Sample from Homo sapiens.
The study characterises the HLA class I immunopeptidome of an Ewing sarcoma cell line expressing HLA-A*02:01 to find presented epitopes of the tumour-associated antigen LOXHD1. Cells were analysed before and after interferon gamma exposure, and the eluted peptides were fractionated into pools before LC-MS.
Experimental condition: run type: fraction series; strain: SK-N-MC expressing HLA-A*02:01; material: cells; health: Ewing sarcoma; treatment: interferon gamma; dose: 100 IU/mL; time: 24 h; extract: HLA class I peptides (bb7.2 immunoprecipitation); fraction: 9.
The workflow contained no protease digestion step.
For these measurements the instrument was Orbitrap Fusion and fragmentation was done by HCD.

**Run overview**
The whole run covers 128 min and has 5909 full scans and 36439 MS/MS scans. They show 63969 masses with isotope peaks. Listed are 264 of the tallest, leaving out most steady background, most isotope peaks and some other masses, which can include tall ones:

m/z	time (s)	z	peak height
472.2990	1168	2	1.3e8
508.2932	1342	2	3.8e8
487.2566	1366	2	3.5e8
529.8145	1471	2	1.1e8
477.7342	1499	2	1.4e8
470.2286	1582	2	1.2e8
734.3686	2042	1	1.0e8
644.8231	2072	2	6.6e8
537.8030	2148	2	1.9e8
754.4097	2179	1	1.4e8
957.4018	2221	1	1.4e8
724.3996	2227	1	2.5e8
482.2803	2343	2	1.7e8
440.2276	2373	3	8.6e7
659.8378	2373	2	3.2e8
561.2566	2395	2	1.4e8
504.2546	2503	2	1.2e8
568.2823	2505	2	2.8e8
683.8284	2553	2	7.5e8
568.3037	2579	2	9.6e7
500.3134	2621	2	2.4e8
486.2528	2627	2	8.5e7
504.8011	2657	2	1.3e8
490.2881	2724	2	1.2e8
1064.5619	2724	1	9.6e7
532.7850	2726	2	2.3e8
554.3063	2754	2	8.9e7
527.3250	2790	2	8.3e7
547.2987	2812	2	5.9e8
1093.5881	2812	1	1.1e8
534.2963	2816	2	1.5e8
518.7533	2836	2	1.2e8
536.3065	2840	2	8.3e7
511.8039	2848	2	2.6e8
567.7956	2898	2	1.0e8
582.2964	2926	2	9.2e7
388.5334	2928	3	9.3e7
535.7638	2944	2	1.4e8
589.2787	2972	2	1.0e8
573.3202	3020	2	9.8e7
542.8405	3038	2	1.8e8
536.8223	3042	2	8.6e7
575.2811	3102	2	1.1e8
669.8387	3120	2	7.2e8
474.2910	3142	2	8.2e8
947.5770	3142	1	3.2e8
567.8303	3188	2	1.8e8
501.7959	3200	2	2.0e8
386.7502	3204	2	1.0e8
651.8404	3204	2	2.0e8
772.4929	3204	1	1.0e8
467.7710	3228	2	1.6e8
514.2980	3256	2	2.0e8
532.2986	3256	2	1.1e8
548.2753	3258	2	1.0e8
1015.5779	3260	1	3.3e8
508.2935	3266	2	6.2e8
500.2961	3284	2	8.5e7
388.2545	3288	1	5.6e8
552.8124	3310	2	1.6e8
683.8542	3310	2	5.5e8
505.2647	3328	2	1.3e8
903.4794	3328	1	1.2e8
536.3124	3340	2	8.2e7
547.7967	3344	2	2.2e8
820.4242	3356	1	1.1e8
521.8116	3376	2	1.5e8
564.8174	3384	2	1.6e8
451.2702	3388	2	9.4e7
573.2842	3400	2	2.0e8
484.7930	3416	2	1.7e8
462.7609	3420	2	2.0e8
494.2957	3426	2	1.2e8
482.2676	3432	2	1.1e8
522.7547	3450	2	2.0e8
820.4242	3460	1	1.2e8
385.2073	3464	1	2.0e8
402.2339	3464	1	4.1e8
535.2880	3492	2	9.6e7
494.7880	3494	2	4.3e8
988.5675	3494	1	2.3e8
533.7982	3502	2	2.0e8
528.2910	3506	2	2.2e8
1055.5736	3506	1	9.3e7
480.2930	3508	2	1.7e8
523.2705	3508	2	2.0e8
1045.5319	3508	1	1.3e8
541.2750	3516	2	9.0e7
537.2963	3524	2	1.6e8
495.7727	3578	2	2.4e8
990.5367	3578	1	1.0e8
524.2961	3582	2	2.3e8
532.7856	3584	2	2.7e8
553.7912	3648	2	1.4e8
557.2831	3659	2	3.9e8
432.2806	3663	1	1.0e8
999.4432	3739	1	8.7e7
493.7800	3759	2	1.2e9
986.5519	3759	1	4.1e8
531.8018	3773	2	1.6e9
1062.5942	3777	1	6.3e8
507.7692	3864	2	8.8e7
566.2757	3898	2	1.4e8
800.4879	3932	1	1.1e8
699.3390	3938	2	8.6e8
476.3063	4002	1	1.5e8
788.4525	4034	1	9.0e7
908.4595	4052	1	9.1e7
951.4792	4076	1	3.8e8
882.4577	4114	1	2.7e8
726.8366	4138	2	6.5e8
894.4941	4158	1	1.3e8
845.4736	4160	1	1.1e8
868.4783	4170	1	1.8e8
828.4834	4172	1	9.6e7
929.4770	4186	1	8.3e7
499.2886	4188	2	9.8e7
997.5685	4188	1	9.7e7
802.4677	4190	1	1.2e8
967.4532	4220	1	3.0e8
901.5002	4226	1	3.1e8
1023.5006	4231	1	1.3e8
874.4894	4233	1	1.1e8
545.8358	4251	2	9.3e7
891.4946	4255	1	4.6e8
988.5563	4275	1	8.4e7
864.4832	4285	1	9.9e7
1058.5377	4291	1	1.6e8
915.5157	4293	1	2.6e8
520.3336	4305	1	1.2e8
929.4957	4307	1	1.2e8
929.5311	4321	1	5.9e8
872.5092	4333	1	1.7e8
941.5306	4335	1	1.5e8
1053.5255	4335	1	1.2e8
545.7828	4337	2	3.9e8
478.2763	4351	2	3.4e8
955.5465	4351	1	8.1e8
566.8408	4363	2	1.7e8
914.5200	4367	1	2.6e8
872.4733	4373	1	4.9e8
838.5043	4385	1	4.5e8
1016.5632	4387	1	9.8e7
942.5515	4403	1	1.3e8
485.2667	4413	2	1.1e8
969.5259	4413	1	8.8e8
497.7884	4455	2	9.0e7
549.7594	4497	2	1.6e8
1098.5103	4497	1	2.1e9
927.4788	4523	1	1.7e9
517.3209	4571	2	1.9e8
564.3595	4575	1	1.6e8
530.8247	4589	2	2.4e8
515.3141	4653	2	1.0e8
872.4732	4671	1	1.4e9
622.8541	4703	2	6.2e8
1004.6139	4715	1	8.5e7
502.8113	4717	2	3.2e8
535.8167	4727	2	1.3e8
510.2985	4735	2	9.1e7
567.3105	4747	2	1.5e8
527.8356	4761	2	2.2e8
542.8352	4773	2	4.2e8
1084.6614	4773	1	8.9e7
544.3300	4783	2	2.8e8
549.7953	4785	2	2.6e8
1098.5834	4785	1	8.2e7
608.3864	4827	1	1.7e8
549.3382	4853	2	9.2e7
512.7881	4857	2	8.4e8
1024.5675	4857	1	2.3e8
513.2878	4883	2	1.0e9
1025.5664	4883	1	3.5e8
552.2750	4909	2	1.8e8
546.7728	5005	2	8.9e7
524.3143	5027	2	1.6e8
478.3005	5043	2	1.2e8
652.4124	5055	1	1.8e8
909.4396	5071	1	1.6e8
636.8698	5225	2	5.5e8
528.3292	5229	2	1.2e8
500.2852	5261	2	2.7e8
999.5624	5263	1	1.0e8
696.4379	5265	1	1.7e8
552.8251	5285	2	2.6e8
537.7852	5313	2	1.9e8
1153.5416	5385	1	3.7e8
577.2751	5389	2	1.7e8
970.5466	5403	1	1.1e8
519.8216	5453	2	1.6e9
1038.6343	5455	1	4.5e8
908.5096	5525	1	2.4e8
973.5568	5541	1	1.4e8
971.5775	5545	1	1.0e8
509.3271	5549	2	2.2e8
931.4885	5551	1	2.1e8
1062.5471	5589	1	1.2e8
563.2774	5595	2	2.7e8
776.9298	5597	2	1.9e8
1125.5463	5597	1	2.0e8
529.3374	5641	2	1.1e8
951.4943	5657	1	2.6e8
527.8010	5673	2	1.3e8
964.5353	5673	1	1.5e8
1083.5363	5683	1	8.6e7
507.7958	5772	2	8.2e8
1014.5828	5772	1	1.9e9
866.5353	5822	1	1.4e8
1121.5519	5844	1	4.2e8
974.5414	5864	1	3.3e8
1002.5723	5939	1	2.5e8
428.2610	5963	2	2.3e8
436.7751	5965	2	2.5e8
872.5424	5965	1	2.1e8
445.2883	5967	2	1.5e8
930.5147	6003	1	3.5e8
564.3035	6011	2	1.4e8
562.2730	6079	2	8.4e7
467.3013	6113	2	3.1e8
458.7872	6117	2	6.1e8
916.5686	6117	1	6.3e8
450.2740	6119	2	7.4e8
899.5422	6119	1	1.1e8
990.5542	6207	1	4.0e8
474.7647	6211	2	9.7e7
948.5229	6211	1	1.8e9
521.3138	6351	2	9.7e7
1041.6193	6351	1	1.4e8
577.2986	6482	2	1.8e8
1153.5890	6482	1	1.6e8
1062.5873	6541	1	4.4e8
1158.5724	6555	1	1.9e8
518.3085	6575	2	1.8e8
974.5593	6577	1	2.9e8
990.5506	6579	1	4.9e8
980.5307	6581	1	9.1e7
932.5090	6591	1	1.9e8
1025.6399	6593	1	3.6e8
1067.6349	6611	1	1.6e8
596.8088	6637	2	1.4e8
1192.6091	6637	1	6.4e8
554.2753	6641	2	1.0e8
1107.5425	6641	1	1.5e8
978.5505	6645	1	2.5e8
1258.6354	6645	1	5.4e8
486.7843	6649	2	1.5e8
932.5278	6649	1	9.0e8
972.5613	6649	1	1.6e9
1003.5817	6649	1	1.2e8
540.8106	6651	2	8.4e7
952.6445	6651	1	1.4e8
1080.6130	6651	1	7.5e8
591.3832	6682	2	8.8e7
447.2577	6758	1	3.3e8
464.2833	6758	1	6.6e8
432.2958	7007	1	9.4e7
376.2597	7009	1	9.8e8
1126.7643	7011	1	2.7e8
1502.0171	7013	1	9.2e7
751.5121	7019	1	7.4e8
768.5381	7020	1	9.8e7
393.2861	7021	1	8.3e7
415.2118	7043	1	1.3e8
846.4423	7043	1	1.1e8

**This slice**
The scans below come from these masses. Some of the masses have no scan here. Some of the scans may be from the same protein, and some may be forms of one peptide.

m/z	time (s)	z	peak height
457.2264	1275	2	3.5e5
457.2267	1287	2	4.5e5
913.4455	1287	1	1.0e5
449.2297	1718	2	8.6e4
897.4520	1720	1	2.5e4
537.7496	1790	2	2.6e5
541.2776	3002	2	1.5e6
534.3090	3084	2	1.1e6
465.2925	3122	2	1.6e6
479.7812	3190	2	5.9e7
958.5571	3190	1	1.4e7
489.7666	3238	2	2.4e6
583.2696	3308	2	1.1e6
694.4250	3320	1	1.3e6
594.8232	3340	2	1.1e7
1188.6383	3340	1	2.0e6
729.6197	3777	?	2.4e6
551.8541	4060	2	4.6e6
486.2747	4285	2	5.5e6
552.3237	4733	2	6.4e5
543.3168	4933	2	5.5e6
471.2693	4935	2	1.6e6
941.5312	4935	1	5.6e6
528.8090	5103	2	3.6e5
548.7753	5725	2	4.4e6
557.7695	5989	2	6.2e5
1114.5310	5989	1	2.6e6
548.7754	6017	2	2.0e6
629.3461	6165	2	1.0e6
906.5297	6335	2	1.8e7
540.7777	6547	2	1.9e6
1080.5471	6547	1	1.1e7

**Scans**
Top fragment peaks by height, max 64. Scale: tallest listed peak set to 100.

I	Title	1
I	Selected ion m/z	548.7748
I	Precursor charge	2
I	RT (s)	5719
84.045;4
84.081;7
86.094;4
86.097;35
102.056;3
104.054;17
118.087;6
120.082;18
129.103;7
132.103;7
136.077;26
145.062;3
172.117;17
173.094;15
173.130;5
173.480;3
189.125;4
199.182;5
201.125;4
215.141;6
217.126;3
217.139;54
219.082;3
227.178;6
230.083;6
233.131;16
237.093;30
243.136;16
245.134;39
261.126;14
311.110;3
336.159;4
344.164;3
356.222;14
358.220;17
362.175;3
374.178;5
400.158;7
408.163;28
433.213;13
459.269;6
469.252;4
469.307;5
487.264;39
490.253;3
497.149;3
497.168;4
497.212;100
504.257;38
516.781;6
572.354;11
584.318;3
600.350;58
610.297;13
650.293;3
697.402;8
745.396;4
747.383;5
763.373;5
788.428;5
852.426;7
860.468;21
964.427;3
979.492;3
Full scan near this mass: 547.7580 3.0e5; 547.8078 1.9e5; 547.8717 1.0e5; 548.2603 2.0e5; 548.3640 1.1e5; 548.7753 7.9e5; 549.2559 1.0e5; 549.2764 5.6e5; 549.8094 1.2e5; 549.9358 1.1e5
Best hit: MLLEIPYM(+15.99)A
P(correct): 0.99
Alternative assignments: n/a
Source protein: Eukaryotic translation initiation factor 3 subunit C-like protein (EIF3CL, B5ME19) (or a close relative)
Ion assignments: 237.093 = y2; 400.158 = y3; 497.212 = y4; 610.297 = y5; 852.426 = y7; 245.134 = b2; 358.220 = b3; 487.264 = b4; 600.350 = b5; 697.402 = b6; 860.468 = b7; 173.094 = y2-CH4SO; 219.082 = y2-H2O; 336.159 = y3-CH4SO; 433.213 = y4-CH4SO; 788.428 = y7-CH4SO; 469.252 = b4-H2O; 217.139 = a2; 459.269 = a4; 572.354 = a5; 516.781 = precursor-CH4SO^2; 199.182 = LL-CO internal; 215.141 = LE-CO internal; 227.178 = LL internal; 233.131 = PY-CO internal; 243.136 = LE internal; 261.126 = PY internal; 311.110 = YM(+15.99) internal; 356.222 = LLE internal; 408.163 = PYM(+15.99) internal; 469.307 = LLEI internal; 84.045 = Imm-E-H2O; 86.097 = Imm-L/I; 102.056 = Imm-E; 104.054 = Imm-M; 136.077 = Imm-Y

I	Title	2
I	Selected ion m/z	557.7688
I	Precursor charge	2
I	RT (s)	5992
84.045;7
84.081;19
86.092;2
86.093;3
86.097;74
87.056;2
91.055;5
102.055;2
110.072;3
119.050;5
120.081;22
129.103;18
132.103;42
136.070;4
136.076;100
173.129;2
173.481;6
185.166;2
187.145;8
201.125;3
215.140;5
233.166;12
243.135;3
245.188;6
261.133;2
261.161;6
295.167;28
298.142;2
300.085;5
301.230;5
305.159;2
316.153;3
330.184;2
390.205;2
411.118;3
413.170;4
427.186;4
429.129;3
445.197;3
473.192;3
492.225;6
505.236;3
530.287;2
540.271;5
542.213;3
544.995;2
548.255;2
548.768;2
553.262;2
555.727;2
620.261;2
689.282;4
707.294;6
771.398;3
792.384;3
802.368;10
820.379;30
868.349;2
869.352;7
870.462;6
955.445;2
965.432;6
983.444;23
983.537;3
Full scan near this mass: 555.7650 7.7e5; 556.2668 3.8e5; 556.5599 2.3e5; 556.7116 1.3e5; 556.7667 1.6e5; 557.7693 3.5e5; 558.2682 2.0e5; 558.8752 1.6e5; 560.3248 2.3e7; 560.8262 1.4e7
Best hit: FLEDDSLYL
P(correct): 0.99
Alternative assignments: n/a
Source protein: GPI-specific phospholipase A2-like PGAP3 (PGAP3, Q96FM1)
Ion assignments: 132.103 = y1; 295.167 = y2; 261.161 = b2; 390.205 = b3; 505.236 = b4; 620.261 = b5; 707.294 = b6; 820.379 = b7; 983.444 = b8; 689.282 = b6-H2O; 802.368 = b7-H2O; 965.432 = b8-H2O; 233.166 = a2; 792.384 = a7; 955.445 = a8; 548.768 = precursor-H2O^2; 173.129 = SL-CO internal; 201.125 = SL internal; 215.140 = LE-CO internal; 243.135 = LE internal; 298.142 = DSL-H2O internal; 316.153 = DSL internal; 473.192 = LEDD internal; 84.045 = Imm-E-H2O; 86.097 = Imm-L/I; 102.055 = Imm-E; 120.081 = Imm-F; 136.076 = Imm-Y

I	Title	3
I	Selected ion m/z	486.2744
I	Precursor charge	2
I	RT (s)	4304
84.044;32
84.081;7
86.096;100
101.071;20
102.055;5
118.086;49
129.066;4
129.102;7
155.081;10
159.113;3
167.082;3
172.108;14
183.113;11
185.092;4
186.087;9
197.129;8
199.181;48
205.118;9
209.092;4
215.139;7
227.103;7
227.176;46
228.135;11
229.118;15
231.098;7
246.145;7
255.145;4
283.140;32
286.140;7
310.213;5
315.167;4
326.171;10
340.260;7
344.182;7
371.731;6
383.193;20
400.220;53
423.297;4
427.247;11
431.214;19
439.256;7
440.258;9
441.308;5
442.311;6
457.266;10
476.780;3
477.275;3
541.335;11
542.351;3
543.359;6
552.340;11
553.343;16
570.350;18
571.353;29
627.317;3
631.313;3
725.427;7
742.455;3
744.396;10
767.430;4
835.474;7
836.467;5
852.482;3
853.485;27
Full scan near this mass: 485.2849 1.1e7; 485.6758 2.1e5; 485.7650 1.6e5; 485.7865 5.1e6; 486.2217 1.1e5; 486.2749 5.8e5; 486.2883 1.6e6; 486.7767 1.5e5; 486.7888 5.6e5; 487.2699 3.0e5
Best hit: EVPLLNTSV
P(correct): 0.75
Alternative assignments: n/a
Source protein: Cytochrome c oxidase subunit 3 (MT-CO3, P00414), if the peptide is right
Ion assignments: 118.086 = y1; 205.118 = y2; 229.118 = b2; 326.171 = b3; 439.256 = b4; 552.340 = b5; 767.430 = b7; 725.427 = y7-H2O; 102.055 = a1; 310.213 = VPL internal; 423.297 = VPLL internal; 84.044 = Imm-E-H2O; 86.096 = Imm-L/I

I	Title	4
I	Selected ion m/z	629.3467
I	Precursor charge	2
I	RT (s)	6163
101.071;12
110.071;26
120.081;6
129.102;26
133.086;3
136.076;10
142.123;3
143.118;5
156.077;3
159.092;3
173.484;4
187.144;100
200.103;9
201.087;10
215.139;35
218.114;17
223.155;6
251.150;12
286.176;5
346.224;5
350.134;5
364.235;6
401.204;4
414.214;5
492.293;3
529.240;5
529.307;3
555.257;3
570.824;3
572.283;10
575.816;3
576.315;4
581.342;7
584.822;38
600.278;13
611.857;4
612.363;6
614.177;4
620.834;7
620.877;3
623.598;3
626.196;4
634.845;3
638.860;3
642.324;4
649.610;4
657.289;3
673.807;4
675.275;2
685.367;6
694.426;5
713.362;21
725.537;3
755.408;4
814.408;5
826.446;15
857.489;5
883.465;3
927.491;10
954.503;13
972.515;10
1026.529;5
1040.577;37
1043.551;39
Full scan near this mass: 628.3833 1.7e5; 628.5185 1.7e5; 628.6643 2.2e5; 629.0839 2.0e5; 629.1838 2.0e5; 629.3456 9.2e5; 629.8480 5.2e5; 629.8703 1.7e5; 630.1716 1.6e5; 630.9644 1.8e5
Best hit: TLADYLHLLQA
P(correct): 0.99
Alternative assignments: n/a
Source protein: Phosphopantothenate--cysteine ligase (PPCS, Q9HAB8)
Ion assignments: 218.114 = y2; 581.342 = y5; 694.426 = y6; 857.489 = y7; 972.515 = y8; 1043.551 = y9; 215.139 = b2; 286.176 = b3; 401.204 = b4; 814.408 = b7; 927.491 = b8; 1040.577 = b9; 584.822 = b10^2; 200.103 = y2-H2O; 201.087 = y2-NH3; 954.503 = y8-H2O; 1026.529 = y9-NH3; 575.816 = b10-H2O^2; 187.144 = a2; 620.834 = precursor-NH3^2; 223.155 = LH-CO internal; 251.150 = LH internal; 350.134 = ADY internal; 364.235 = LHL internal; 414.214 = YLH internal; 492.293 = HLLQ internal; 529.240 = DYLH internal; 101.071 = Imm-Q; 110.071 = Imm-H; 136.076 = Imm-Y; 576.315 = b10-H2O^2+i

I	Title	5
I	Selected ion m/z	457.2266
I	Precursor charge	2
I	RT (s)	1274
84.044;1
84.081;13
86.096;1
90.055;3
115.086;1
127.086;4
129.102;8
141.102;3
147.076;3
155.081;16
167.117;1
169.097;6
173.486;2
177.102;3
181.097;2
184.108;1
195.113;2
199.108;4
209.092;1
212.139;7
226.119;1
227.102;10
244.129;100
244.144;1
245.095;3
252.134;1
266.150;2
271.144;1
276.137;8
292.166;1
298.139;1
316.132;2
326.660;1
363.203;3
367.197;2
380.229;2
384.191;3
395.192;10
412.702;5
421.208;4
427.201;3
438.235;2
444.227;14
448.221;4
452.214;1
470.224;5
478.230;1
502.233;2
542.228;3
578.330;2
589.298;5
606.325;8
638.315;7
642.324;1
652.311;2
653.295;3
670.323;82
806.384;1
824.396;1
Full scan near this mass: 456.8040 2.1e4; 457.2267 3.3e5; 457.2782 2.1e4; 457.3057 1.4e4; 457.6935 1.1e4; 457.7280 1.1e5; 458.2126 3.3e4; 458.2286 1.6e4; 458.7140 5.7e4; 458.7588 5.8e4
Best hit: KM(+15.99)PAPEPGA
P(correct): 0.99
Alternative assignments: n/a
Source protein: Ran-binding protein 3 (RANBP3, Q9H6Z4)
Ion assignments: 90.055 = y1; 147.076 = y2; 244.129 = y3; 470.224 = y5; 638.315 = y7; 276.137 = b2; 444.227 = b4; 271.144 = b5^2; 670.323 = b6; 384.191 = b7^2; 824.396 = b8; 412.702 = b8^2; 226.119 = y3-H2O; 452.214 = y5-H2O; 212.139 = b2-CH4SO; 380.229 = b4-CH4SO; 427.201 = b4-NH3; 606.325 = b6-CH4SO; 652.311 = b6-H2O; 653.295 = b6-NH3; 326.660 = b6-H2O^2; 806.384 = b8-H2O; 642.324 = a6; 448.221 = precursor-H2O^2; 127.086 = PG-CO internal; 141.102 = PA-CO internal; 155.081 = PG internal; 169.097 = PA internal; 199.108 = PE-CO internal; 209.092 = PE-H2O internal; 227.102 = PE internal; 245.095 = M(+15.99)P internal; 266.150 = PAP internal; 298.139 = APE internal; 316.132 = M(+15.99)PA internal; 395.192 = PAPE internal; 84.044 = Imm-E-H2O; 84.081 = Imm-K-NH3

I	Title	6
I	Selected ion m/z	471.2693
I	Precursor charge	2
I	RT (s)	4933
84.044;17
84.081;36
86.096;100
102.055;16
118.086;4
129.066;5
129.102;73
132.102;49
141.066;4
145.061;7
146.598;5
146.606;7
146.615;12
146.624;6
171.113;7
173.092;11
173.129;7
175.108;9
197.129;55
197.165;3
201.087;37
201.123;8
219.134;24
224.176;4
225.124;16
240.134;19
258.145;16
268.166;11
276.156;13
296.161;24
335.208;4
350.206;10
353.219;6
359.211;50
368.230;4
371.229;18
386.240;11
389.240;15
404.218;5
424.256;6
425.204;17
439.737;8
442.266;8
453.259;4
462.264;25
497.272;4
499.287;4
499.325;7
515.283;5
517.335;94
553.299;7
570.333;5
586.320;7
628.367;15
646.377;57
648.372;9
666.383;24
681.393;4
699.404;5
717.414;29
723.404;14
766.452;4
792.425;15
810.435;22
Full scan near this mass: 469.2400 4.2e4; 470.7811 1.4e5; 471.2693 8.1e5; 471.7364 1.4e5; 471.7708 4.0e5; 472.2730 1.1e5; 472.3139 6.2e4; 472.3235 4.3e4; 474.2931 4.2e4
Best hit: (-17.03)-QLAEKLGSL
P(correct): 0.99
Alternative assignments: n/a
Source protein: Eukaryotic translation initiation factor 3 subunit C-like protein (EIF3CL, B5ME19) (or a close relative)
Ion assignments: 132.102 = y1; 219.134 = y2; 276.156 = y3; 389.240 = y4; 517.335 = y5; 646.377 = y6; 717.414 = y7; 359.211 = y7^2; 225.124 = b2; 296.161 = b3; 425.204 = b4; 553.299 = b5; 666.383 = b6; 723.404 = b7; 810.435 = b8; 201.123 = y2-H2O; 258.145 = y3-H2O; 371.229 = y4-H2O; 499.325 = y5-H2O; 628.367 = y6-H2O; 699.404 = y7-H2O; 350.206 = y7-H2O^2; 648.372 = b6-H2O; 792.425 = b8-H2O; 84.044 = a1; 197.129 = a2; 268.166 = a3; 462.264 = precursor-H2O^2; 145.061 = GS internal; 171.113 = LG internal; 173.092 = AE-CO internal; 201.087 = AE internal; 386.240 = KLGS internal; 442.266 = LAEK internal; 84.081 = Imm-K-NH3; 86.096 = Imm-L/I; 102.055 = Imm-E

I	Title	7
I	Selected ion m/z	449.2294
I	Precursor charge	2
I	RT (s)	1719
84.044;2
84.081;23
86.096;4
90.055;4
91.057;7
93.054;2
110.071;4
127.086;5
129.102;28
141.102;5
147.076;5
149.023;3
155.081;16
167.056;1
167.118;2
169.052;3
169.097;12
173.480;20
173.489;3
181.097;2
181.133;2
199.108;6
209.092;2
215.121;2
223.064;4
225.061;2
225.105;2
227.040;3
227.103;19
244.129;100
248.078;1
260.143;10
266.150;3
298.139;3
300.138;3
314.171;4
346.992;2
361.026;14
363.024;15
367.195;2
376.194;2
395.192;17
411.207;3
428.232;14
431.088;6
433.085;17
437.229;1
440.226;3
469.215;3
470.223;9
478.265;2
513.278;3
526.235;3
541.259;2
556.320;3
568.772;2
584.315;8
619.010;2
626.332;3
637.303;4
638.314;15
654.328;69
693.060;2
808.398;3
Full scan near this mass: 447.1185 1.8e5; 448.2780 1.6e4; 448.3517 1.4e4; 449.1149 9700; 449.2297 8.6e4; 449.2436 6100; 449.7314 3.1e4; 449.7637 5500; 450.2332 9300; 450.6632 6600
Relative to scan 5, this peptide measures about 15.99 Da lighter. The peaks in common include scan 5's y1, y2, y3, y5 and y7. Shifted by that mass, divided by the ion's charge: scan 5's b2 to 260.143, b4 to 428.232, b6 to 654.328, b7^2 to 376.194, b8 to 808.398.
Best hit: KMPAPEPGA
P(correct): 0.99
Alternative assignments: n/a
Source protein: Ran-binding protein 3 (RANBP3, Q9H6Z4)
Ion assignments: 90.055 = y1; 147.076 = y2; 244.129 = y3; 470.223 = y5; 541.259 = y6; 638.314 = y7; 260.143 = b2; 428.232 = b4; 654.328 = b6; 376.194 = b7^2; 808.398 = b8; 411.207 = b4-NH3; 637.303 = b6-NH3; 626.332 = a6; 440.226 = precursor-H2O^2; 127.086 = PG-CO internal; 141.102 = PA-CO internal; 155.081 = PG internal; 169.097 = PA internal; 199.108 = PE-CO internal; 209.092 = PE-H2O internal; 227.103 = PE internal; 266.150 = PAP internal; 298.139 = APE internal; 300.138 = MPA internal; 395.192 = PAPE internal; 84.044 = Imm-E-H2O; 84.081 = Imm-K-NH3

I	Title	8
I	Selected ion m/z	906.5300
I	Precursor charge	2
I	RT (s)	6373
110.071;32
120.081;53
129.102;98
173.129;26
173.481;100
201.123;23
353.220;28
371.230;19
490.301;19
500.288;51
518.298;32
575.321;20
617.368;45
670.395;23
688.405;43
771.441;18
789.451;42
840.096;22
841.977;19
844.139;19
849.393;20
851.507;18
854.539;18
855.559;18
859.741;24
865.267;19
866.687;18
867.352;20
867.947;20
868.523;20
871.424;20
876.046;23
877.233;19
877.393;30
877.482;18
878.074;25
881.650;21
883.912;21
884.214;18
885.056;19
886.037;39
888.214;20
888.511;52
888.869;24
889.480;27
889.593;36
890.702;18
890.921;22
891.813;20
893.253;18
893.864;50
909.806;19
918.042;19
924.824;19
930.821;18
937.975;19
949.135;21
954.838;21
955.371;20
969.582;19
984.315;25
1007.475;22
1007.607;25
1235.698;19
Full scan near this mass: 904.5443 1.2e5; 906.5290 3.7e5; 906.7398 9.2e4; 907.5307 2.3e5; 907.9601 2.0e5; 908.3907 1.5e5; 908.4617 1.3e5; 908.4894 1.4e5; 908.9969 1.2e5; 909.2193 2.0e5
Best hit: no peptide assigned

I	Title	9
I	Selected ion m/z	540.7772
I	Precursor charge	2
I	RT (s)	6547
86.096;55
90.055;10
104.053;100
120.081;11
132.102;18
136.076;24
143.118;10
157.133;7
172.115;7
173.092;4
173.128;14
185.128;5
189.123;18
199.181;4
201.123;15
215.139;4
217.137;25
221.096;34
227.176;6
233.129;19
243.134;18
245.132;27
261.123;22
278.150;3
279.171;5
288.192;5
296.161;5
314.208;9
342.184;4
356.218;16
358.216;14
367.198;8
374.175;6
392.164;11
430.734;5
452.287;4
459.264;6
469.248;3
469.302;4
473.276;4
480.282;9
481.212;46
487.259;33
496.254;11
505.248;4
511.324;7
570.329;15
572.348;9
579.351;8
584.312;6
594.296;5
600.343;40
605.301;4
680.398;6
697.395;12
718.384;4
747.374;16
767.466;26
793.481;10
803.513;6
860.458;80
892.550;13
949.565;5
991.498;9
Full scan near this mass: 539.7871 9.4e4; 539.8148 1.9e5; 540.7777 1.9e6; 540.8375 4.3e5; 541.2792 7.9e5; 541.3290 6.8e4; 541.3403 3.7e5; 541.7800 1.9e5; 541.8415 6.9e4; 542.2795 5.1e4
Compared with scan 1, this peptide measures about 16.00 Da lighter. The peaks in common include that scan's b2, b3, b4, b5, b6 and b7. Shifted by that mass: that scan's y2 to 221.096, y4 to 481.212, y5 to 594.296.
Best hit: MLLEIPYMA
P(correct): 0.99
Alternative assignments: n/a
Source protein: Eukaryotic translation initiation factor 3 subunit C-like protein (EIF3CL, B5ME19) (or a close relative)
Ion assignments: 90.055 = y1; 221.096 = y2; 481.212 = y4; 594.296 = y5; 245.132 = b2; 358.216 = b3; 487.259 = b4; 600.343 = b5; 697.395 = b6; 860.458 = b7; 991.498 = b8; 469.248 = b4-H2O; 217.137 = a2; 459.264 = a4; 572.348 = a5; 199.181 = LL-CO internal; 215.139 = LE-CO internal; 227.176 = LL internal; 233.129 = PY-CO internal; 243.134 = LE internal; 261.123 = PY internal; 356.218 = LLE internal; 392.164 = PYM internal; 469.302 = LLEI internal; 505.248 = IPYM internal; 86.096 = Imm-L/I; 104.053 = Imm-M; 136.076 = Imm-Y
Likely interfering peptide: SLLPPTALVGL (2+, m/z 540.84): 132.102 = y1; 189.123 = y2; 201.123 = b2; 288.192 = y3; 314.208 = b3; 680.398 = b7; 767.466 = y8; 793.481 = b8; 892.550 = b9

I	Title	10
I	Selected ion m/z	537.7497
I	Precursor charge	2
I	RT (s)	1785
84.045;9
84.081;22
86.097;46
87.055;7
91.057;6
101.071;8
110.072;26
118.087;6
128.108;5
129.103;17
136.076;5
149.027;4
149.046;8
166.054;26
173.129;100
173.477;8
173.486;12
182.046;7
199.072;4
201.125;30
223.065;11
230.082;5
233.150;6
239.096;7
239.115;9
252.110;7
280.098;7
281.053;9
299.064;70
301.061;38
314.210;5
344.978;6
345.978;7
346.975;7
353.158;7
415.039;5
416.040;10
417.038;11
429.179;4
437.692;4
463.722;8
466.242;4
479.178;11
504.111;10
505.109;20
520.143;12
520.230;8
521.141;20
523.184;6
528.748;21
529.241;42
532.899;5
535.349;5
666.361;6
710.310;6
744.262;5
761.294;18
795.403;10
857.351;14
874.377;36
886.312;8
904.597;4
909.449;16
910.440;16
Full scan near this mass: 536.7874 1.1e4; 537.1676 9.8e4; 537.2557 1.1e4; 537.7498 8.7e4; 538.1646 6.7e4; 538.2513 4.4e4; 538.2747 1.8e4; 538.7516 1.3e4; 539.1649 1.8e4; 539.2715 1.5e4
Best hit: SLLTHNENM(+15.99)
P(correct): 0.99
Alternative assignments: n/a
Source protein: Large ribosomal subunit protein uL1 (RPL10A, P62906)
Ion assignments: 166.054 = y1; 280.098 = y2; 523.184 = y4; 761.294 = y6; 874.377 = y7; 437.692 = y7^2; 201.125 = b2; 314.210 = b3; 666.361 = b6; 795.403 = b7; 909.449 = b8; 744.262 = y6-NH3; 857.351 = y7-NH3; 429.179 = y7-NH3^2; 173.129 = a2; 528.748 = precursor-H2O^2; 529.241 = precursor-NH3^2; 239.115 = TH internal; 252.110 = HN internal; 353.158 = THN internal; 466.242 = LTHN internal; 84.045 = Imm-E-H2O; 86.097 = Imm-L/I; 87.055 = Imm-N; 110.072 = Imm-H

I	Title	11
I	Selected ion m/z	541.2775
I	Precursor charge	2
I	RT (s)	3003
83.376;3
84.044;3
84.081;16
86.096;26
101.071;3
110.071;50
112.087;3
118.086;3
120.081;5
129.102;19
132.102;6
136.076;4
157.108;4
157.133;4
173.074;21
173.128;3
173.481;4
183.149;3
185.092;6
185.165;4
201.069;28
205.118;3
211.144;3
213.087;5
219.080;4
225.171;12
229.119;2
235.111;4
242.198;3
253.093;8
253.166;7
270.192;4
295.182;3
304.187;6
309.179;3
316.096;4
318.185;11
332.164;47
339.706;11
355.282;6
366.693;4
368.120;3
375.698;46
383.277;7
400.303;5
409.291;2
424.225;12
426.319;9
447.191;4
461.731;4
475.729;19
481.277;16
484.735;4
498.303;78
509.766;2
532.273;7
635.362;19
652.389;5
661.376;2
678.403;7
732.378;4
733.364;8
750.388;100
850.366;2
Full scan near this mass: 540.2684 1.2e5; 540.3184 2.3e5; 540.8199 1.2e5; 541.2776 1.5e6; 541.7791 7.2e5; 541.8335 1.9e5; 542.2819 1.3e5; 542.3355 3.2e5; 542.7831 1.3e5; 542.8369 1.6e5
Best hit: RLIDHDPCL
P(correct): 0.99
Alternative assignments: n/a
Source protein: Abnormal spindle-like microcephaly-associated protein (ASPM, Q8IZT6)
Ion assignments: 132.102 = y1; 235.111 = y2; 332.164 = y3; 447.191 = y4; 270.192 = b2; 383.277 = b3; 498.303 = b4; 635.362 = b5; 318.185 = b5^2; 750.388 = b6; 375.698 = b6^2; 424.225 = b7^2; 475.729 = b8^2; 253.166 = b2-NH3; 481.277 = b4-NH3; 309.179 = b5-H2O^2; 732.378 = b6-H2O; 733.364 = b6-NH3; 366.693 = b6-H2O^2; 242.198 = a2; 355.282 = a3; 532.273 = precursor-H2O^2; 173.074 = PC-CO internal; 185.092 = DP-CO internal; 201.069 = PC internal; 213.087 = DP internal; 229.119 = ID internal; 253.093 = DH internal; 316.096 = DPC internal; 368.120 = DHD internal; 86.096 = Imm-L/I; 110.071 = Imm-H; 112.087 = Imm-R-NH3

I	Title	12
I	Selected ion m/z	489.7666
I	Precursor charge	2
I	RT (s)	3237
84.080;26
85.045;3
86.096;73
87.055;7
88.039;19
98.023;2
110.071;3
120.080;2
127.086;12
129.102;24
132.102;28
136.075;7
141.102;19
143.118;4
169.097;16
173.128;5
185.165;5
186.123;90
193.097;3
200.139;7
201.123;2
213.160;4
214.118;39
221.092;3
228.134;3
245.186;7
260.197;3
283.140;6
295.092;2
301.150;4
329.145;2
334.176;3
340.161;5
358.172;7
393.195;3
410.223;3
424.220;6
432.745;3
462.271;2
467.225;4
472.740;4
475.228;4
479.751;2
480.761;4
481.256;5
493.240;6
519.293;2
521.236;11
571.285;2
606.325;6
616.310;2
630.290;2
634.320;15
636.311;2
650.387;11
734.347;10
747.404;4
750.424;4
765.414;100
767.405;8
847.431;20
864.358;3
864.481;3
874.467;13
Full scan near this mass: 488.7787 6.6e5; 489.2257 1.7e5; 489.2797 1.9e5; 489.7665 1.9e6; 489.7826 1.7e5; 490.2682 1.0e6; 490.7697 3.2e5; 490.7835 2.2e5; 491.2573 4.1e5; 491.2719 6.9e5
Best hit: NVDGKGYLL
P(correct): 0.99
Alternative assignments: n/a
Source protein: Interferon regulatory factor 1 (IRF1, P10914)
Ion assignments: 132.102 = y1; 245.186 = y2; 650.387 = y6; 765.414 = y7; 864.481 = y8; 432.745 = y8^2; 214.118 = b2; 329.145 = b3; 571.285 = b6; 734.347 = b7; 847.431 = b8; 424.220 = b8^2; 747.404 = y7-H2O; 87.055 = a1; 186.123 = a2; 301.150 = a3; 480.761 = precursor-H2O^2; 481.256 = precursor-NH3^2; 193.097 = GY-CO internal; 221.092 = GY internal; 334.176 = GYL internal; 358.172 = DGKG internal; 462.271 = KGYL internal; 84.080 = Imm-K-NH3; 86.096 = Imm-L/I; 88.039 = Imm-D; 136.075 = Imm-Y

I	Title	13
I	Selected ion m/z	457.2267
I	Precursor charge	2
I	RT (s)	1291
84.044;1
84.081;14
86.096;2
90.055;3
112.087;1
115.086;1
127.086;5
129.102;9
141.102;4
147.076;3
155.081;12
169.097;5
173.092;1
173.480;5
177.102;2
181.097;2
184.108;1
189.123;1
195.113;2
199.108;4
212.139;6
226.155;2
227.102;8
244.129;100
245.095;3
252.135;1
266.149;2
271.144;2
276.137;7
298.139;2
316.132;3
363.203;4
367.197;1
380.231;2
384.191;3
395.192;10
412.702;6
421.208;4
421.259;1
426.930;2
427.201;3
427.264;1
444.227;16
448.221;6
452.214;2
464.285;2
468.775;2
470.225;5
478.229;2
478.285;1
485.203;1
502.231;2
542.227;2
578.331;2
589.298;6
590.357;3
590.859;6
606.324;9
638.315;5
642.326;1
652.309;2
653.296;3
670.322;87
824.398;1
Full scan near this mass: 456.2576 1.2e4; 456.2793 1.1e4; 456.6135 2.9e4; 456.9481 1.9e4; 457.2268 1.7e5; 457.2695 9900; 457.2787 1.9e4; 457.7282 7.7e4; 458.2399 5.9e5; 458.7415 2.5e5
Same precursor as scan 5 and at about the same time. The peaks in common include scan 5's b7^2, b8, b8^2, y1, y2, y3, y5 and y7.
Best hit: KM(+15.99)PAPEPGA
P(correct): 0.99
Alternative assignments: n/a
Source protein: Ran-binding protein 3 (RANBP3, Q9H6Z4)
Ion assignments: 90.055 = y1; 147.076 = y2; 244.129 = y3; 470.225 = y5; 638.315 = y7; 276.137 = b2; 444.227 = b4; 271.144 = b5^2; 670.322 = b6; 384.191 = b7^2; 824.398 = b8; 412.702 = b8^2; 452.214 = y5-H2O; 212.139 = b2-CH4SO; 380.231 = b4-CH4SO; 427.201 = b4-NH3; 606.324 = b6-CH4SO; 652.309 = b6-H2O; 653.296 = b6-NH3; 642.326 = a6; 448.221 = precursor-H2O^2; 127.086 = PG-CO internal; 141.102 = PA-CO internal; 155.081 = PG internal; 169.097 = PA internal; 199.108 = PE-CO internal; 227.102 = PE internal; 245.095 = M(+15.99)P internal; 266.149 = PAP internal; 298.139 = APE internal; 316.132 = M(+15.99)PA internal; 395.192 = PAPE internal; 84.044 = Imm-E-H2O; 84.081 = Imm-K-NH3

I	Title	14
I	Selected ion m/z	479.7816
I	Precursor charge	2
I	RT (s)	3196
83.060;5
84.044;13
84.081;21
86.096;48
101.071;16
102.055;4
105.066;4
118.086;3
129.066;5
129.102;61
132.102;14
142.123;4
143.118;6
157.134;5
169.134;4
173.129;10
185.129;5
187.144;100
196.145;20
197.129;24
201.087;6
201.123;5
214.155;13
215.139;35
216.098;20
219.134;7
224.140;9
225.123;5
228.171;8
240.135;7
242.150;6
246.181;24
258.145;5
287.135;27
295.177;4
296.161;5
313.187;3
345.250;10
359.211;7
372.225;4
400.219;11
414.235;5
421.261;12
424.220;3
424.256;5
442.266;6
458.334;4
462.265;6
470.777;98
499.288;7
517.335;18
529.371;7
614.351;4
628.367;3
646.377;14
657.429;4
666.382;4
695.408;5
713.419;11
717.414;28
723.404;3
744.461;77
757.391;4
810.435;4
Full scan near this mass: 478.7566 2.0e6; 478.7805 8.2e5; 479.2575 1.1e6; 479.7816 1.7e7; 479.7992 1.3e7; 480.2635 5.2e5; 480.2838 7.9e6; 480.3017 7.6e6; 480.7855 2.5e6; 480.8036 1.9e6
Against scan 6, this peptide measures about 17.02 Da heavier. Recurring here: scan 6's y1, y2, y5, y6, y7 and y7^2. Shifted by that mass: scan 6's b2 to 242.150, b3 to 313.187.
Best hit: QLAEKLGSL
P(correct): 0.99
Alternative assignments: n/a
Source protein: Eukaryotic translation initiation factor 3 subunit C-like protein (EIF3CL, B5ME19) (or a close relative)
Ion assignments: 132.102 = y1; 219.134 = y2; 517.335 = y5; 646.377 = y6; 717.414 = y7; 359.211 = y7^2; 242.150 = b2; 313.187 = b3; 414.235 = b8^2; 201.123 = y2-H2O; 258.145 = y3-H2O; 628.367 = y6-H2O; 224.140 = b2-H2O; 225.123 = b2-NH3; 295.177 = b3-H2O; 296.161 = b3-NH3; 424.220 = b4-H2O; 666.382 = b6-NH3; 723.404 = b7-NH3; 810.435 = b8-NH3; 101.071 = a1; 214.155 = a2; 470.777 = precursor-H2O^2; 442.266 = LAEK internal; 84.044 = Imm-E-H2O; 84.081 = Imm-K-NH3; 86.096 = Imm-L/I; 102.055 = Imm-E
Likely interfering peptide: TLSQAIVKV (2+, m/z 479.80): 118.086 = y1; 215.139 = b2; 246.181 = y2; 345.250 = y3; 458.334 = y4; 529.371 = y5; 614.351 = b6; 657.429 = y6; 713.419 = b7; 744.461 = y7

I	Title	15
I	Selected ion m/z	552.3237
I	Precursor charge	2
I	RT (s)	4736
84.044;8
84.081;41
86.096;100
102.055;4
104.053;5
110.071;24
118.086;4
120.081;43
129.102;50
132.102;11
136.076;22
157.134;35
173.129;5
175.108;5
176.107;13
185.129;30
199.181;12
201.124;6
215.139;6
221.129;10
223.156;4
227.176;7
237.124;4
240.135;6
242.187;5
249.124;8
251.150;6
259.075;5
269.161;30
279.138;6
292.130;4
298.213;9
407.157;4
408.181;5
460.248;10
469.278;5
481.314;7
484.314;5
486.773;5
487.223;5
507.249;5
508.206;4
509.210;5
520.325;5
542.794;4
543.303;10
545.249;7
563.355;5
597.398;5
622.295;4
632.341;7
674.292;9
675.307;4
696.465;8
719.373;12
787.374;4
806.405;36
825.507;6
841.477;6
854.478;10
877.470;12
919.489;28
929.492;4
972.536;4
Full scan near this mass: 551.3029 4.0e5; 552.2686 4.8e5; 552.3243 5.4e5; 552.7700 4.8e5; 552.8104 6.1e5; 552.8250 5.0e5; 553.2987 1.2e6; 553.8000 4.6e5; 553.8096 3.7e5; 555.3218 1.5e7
Best hit: ILKEIVEM(+15.99)L
P(correct): 0.99
Alternative assignments: n/a
Source protein: Superkiller complex protein 2 (SKIC2, Q15477)
Ion assignments: 132.102 = y1; 279.138 = y2; 408.181 = y3; 507.249 = y4; 877.470 = y7; 227.176 = b2; 484.314 = b4; 597.398 = b5; 696.465 = b6; 825.507 = b7; 972.536 = b8; 486.773 = b8^2; 215.139 = y2-CH4SO; 199.181 = a2; 520.325 = precursor-CH4SO^2; 84.044 = Imm-E-H2O; 84.081 = Imm-K-NH3; 86.096 = Imm-L/I; 102.055 = Imm-E; 104.053 = Imm-M

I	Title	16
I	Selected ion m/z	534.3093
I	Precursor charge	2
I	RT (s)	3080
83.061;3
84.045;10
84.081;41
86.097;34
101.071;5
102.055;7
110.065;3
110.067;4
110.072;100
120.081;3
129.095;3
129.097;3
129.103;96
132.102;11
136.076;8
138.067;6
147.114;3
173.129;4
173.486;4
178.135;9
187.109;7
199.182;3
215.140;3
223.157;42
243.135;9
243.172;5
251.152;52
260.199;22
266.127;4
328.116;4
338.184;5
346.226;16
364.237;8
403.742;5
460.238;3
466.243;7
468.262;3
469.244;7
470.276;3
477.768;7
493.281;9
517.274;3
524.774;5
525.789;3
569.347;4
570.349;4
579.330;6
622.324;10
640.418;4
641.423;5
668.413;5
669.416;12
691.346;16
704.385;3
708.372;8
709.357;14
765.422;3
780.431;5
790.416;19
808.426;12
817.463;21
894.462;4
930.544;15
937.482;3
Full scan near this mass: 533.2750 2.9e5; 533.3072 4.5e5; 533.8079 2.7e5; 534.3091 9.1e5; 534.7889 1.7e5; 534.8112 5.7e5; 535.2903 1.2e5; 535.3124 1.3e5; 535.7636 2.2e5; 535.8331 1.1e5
Best hit: HLIEESVKL
P(correct): 0.99
Alternative assignments: n/a
Source protein: Helicase ARIP4 (RAD54L2, Q9Y4B4)
Ion assignments: 132.102 = y1; 260.199 = y2; 704.385 = y6; 251.152 = b2; 364.237 = b3; 493.281 = b4; 622.324 = b5; 709.357 = b6; 808.426 = b7; 243.172 = y2-NH3; 215.140 = y4-NH3^2; 346.226 = b3-H2O; 691.346 = b6-H2O; 790.416 = b7-H2O; 223.157 = a2; 780.431 = a7; 187.109 = SV internal; 243.135 = IE internal; 84.045 = Imm-E-H2O; 84.081 = Imm-K-NH3; 86.097 = Imm-L/I; 102.055 = Imm-E; 110.072 = Imm-H

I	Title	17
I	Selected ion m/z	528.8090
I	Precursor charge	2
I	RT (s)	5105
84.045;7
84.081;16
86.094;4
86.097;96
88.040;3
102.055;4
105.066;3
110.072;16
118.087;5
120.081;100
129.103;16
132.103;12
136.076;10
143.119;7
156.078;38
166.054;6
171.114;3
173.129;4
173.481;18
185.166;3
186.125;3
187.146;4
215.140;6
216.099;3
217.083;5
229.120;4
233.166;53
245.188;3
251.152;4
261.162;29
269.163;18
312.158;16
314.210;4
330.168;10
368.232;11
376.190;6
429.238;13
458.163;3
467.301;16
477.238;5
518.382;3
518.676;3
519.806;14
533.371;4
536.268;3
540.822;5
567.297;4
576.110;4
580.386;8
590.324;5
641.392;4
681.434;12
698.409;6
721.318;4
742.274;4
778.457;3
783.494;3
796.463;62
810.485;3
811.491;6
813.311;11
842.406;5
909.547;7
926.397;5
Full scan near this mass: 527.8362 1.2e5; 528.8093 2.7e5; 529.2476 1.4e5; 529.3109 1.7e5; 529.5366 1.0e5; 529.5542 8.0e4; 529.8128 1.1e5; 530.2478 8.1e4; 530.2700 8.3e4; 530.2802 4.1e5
Best hit: FLDTLVVLH
P(correct): 0.99
Alternative assignments: n/a
Source protein: Cyclin-dependent kinase inhibitor 2A (CDKN2A, P42771) (or a close relative)
Ion assignments: 156.078 = y1; 269.163 = y2; 368.232 = y3; 467.301 = y4; 580.386 = y5; 681.434 = y6; 796.463 = y7; 909.547 = y8; 261.162 = b2; 376.190 = b3; 477.238 = b4; 590.324 = b5; 251.152 = y2-H2O; 778.457 = y7-H2O; 233.166 = a2; 519.806 = precursor-H2O^2; 187.146 = TL-CO internal; 215.140 = TL internal; 217.083 = DT internal; 229.120 = LD internal; 312.158 = LDT-H2O internal; 314.210 = TLV internal; 330.168 = LDT internal; 429.238 = DTLV internal; 86.097 = Imm-L/I; 88.040 = Imm-D; 110.072 = Imm-H; 120.081 = Imm-F

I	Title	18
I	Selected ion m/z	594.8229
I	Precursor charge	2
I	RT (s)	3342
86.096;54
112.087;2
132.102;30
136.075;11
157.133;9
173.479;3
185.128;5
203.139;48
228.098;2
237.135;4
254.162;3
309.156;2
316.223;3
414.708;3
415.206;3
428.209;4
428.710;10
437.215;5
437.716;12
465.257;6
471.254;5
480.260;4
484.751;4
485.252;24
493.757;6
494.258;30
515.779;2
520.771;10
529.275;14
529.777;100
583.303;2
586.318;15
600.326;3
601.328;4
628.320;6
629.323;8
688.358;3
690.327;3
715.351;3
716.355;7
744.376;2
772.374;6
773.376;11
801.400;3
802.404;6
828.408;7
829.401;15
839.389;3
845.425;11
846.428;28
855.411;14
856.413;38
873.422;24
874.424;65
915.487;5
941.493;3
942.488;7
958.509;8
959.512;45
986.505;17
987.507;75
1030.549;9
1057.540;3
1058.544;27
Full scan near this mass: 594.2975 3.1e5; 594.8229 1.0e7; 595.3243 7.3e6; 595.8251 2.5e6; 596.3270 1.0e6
Best hit: RPPNYSGTIAL
P(correct): 0.98
Alternative assignments: n/a
Source protein: Dolichyl-diphosphooligosaccharide--protein glycosyltransferase subunit TUSC3 (TUSC3, Q13454)
Ion assignments: 132.102 = y1; 203.139 = y2; 316.223 = y3; 254.162 = b2; 465.257 = b4; 628.320 = b5; 715.351 = b6; 772.374 = b7; 873.422 = b8; 437.215 = b8^2; 986.505 = b9; 493.757 = b9^2; 1057.540 = b10; 529.275 = b10^2; 185.128 = y2-H2O; 237.135 = b2-NH3; 855.411 = b8-H2O; 428.209 = b8-H2O^2; 484.751 = b9-H2O^2; 600.326 = a5; 744.376 = a7; 845.425 = a8; 958.509 = a9; 309.156 = PPN internal; 86.096 = Imm-L/I; 112.087 = Imm-R-NH3; 136.075 = Imm-Y

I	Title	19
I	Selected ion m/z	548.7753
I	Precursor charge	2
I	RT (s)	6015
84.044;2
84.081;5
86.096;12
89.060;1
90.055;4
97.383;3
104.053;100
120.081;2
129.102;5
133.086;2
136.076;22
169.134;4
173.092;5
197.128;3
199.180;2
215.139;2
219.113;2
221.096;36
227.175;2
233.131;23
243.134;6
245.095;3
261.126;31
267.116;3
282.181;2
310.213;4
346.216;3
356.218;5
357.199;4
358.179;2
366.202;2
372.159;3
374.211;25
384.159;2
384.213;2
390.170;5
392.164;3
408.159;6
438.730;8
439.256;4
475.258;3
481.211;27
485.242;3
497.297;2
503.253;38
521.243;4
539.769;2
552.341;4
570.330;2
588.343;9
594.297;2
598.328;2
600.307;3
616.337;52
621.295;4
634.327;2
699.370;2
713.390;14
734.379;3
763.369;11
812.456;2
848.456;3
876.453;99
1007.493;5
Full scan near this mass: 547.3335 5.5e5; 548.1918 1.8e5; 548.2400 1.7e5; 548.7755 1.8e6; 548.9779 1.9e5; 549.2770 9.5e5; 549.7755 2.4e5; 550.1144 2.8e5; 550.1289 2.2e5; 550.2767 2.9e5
Against scan 9, this peptide measures about 16.00 Da heavier. Recurring here: scan 9's y1, y2, y4 and y5. Shifted by that mass: that scan's b2 to 261.126, b3 to 374.211, b4 to 503.253, b5 to 616.337, b6 to 713.390.
Best hit: M(+15.99)LLEIPYMA
P(correct): 0.99
Alternative assignments: n/a
Source protein: Eukaryotic translation initiation factor 3 subunit C-like protein (EIF3CL, B5ME19) (or a close relative)
Ion assignments: 90.055 = y1; 221.096 = y2; 384.159 = y3; 481.211 = y4; 594.297 = y5; 261.126 = b2; 374.211 = b3; 503.253 = b4; 616.337 = b5; 713.390 = b6; 876.453 = b7; 1007.493 = b8; 197.128 = b2-CH4SO; 310.213 = b3-CH4SO; 439.256 = b4-CH4SO; 485.242 = b4-H2O; 552.341 = b5-CH4SO; 598.328 = b5-H2O; 812.456 = b7-CH4SO; 233.131 = a2; 346.216 = a3; 475.258 = a4; 588.343 = a5; 848.456 = a7; 539.769 = precursor-H2O^2; 199.180 = LL-CO internal; 215.139 = LE-CO internal; 227.175 = LL internal; 243.134 = LE internal; 356.218 = LLE internal; 392.164 = PYM internal; 84.044 = Imm-E-H2O; 86.096 = Imm-L/I; 104.053 = Imm-M; 136.076 = Imm-Y

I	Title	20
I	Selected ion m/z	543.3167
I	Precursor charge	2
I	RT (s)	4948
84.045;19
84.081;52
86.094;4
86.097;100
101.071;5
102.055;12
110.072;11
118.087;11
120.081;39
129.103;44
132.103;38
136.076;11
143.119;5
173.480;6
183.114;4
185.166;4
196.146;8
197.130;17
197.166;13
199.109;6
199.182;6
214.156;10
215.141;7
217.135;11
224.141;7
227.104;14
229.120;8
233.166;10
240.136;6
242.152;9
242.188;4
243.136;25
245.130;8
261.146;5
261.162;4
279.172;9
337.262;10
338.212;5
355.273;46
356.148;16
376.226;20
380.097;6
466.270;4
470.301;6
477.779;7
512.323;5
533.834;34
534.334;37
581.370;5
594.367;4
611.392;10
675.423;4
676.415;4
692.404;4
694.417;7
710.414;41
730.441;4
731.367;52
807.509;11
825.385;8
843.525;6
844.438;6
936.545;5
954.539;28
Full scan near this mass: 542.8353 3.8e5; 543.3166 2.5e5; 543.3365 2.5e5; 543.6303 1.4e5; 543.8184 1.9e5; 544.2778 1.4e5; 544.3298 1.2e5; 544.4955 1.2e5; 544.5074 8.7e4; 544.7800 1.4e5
Best hit: KLLPEEPFL
P(correct): 0.99
Alternative assignments: n/a
Source protein: Regulator of microtubule dynamics protein 2 (RMDN2, Q96LZ7)
Ion assignments: 132.103 = y1; 279.172 = y2; 376.226 = y3; 731.367 = y6; 242.188 = b2; 355.273 = b3; 581.370 = b5; 710.414 = b6; 954.539 = b8; 261.162 = y2-H2O; 337.262 = b3-H2O; 692.404 = b6-H2O; 199.109 = PE-CO internal; 217.135 = PF-CO internal; 227.104 = PE internal; 245.130 = PF internal; 356.148 = PEE internal; 84.045 = Imm-E-H2O; 84.081 = Imm-K-NH3; 86.097 = Imm-L/I; 102.055 = Imm-E; 120.081 = Imm-F

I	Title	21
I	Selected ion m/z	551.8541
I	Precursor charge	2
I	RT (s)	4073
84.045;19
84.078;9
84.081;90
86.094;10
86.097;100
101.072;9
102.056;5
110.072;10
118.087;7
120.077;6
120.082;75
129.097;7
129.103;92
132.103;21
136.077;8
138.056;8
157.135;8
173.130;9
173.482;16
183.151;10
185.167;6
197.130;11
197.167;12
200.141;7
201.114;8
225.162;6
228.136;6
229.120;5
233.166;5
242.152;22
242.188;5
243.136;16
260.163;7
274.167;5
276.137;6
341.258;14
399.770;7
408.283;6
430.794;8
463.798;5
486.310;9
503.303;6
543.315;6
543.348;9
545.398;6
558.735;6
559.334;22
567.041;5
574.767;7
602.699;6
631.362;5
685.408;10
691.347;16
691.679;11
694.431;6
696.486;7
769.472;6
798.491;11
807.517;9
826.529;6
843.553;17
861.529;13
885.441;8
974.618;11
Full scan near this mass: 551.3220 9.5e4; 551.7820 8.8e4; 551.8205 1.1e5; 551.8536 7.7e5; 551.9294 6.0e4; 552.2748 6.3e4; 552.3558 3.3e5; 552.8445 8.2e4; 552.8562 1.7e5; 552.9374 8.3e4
Best hit: KLVKNLFQL
P(correct): 0.99
Alternative assignments: n/a
Source protein: Vacuolar protein sorting-associated protein 4B (VPS4B, O75351)
Ion assignments: 132.103 = y1; 260.163 = y2; 861.529 = y7; 974.618 = y8; 242.188 = b2; 341.258 = b3; 696.486 = b6; 843.553 = b7; 486.310 = b8^2; 242.152 = y2-H2O; 243.136 = y2-NH3; 225.162 = b2-NH3; 826.529 = b7-NH3; 543.348 = precursor-NH3^2; 503.303 = KNLF internal; 84.045 = Imm-Q-NH3; 84.081 = Imm-K-NH3; 86.097 = Imm-L/I; 101.072 = Imm-Q; 120.082 = Imm-F

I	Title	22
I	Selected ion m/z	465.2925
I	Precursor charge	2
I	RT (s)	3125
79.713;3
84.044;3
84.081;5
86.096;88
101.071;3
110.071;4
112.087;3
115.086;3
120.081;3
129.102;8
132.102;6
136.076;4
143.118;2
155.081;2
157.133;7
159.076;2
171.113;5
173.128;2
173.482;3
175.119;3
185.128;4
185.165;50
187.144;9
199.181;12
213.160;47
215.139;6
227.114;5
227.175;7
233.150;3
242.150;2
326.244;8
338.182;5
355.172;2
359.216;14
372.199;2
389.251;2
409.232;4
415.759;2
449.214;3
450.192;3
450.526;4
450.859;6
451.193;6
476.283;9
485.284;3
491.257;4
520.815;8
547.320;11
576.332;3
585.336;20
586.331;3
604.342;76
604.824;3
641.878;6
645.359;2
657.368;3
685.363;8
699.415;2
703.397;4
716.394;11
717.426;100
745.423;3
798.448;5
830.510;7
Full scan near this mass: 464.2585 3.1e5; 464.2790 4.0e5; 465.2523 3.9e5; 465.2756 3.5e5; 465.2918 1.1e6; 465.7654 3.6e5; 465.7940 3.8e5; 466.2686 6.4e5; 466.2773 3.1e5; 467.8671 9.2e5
Best hit: VLLGASRTL
P(correct): 0.99
Alternative assignments: n/a
Source protein: Abnormal spindle-like microcephaly-associated protein (ASPM, Q8IZT6)
Ion assignments: 132.102 = y1; 233.150 = y2; 389.251 = y3; 476.283 = y4; 547.320 = y5; 604.342 = y6; 717.426 = y7; 359.216 = y7^2; 830.510 = y8; 415.759 = y8^2; 213.160 = b2; 326.244 = b3; 215.139 = y2-H2O; 586.331 = y6-H2O; 699.415 = y7-H2O; 185.165 = a2; 143.118 = LG-CO internal; 159.076 = AS internal; 171.113 = LG internal; 199.181 = LL-CO internal; 227.175 = LL internal; 242.150 = LGA internal; 372.199 = GASR internal; 86.096 = Imm-L/I; 112.087 = Imm-R-NH3

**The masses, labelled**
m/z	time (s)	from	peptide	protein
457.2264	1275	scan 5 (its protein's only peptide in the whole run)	KM(+15.99)PAPEPGA	RANBP3 (rests on one peptide)
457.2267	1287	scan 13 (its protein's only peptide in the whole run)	KM(+15.99)PAPEPGA	RANBP3 (rests on one peptide)
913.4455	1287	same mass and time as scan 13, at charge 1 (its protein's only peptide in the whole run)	KM(+15.99)PAPEPGA	RANBP3 (rests on one peptide)
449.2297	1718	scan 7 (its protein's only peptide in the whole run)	KMPAPEPGA	RANBP3 (rests on one peptide)
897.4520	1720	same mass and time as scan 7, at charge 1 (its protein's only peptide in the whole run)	KMPAPEPGA	RANBP3 (rests on one peptide)
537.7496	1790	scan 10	SLLTHNENM(+15.99)	RPL10A
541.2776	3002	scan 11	RLIDHDPCL	ASPM
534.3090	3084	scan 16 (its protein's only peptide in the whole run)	HLIEESVKL	RAD54L2 (rests on one peptide)
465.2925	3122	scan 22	VLLGASRTL	ASPM
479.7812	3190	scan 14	QLAEKLGSL	EIF3CL (or a close relative)
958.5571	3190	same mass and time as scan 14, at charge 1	QLAEKLGSL	EIF3CL (or a close relative)
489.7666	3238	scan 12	NVDGKGYLL	IRF1
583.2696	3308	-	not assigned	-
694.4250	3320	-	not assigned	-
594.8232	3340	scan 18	RPPNYSGTIAL	TUSC3
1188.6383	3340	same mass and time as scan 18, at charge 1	RPPNYSGTIAL	TUSC3
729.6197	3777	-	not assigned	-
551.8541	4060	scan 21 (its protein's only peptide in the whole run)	KLVKNLFQL	VPS4B (rests on one peptide)
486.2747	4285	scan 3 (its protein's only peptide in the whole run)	EVPLLNTSV (uncertain)	MT-CO3, if the peptide is right (rests on one peptide)
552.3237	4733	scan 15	ILKEIVEM(+15.99)L	SKIC2
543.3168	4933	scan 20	KLLPEEPFL	RMDN2
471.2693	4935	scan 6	(-17.03)-QLAEKLGSL	EIF3CL (or a close relative)
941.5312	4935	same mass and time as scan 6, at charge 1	(-17.03)-QLAEKLGSL	EIF3CL (or a close relative)
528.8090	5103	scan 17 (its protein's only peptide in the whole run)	FLDTLVVLH	CDKN2A (or a close relative) (rests on one peptide)
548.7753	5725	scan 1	MLLEIPYM(+15.99)A	EIF3CL (or a close relative)
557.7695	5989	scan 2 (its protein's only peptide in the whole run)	FLEDDSLYL	PGAP3 (rests on one peptide)
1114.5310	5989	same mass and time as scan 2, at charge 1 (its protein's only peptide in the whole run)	FLEDDSLYL	PGAP3 (rests on one peptide)
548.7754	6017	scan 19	M(+15.99)LLEIPYMA	EIF3CL (or a close relative)
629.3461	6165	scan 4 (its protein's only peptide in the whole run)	TLADYLHLLQA	PPCS (rests on one peptide)
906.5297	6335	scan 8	not assigned	-
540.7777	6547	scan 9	MLLEIPYMA	EIF3CL (or a close relative)
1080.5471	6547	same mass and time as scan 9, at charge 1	MLLEIPYMA	EIF3CL (or a close relative)

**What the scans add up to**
- Scans 1, 6, 9, 14 and 19: 2 peptides of Eukaryotic translation initiation factor 3 subunit C-like protein (EIF3CL, B5ME19). These scans cover residues 692-700 and 859-867 of its 914 residues. Each could also come from a close relative.
- Scans 11 and 22: 2 peptides of Abnormal spindle-like microcephaly-associated protein (ASPM, Q8IZT6). These scans cover residues 55-63 and 904-912 of its 3477 residues.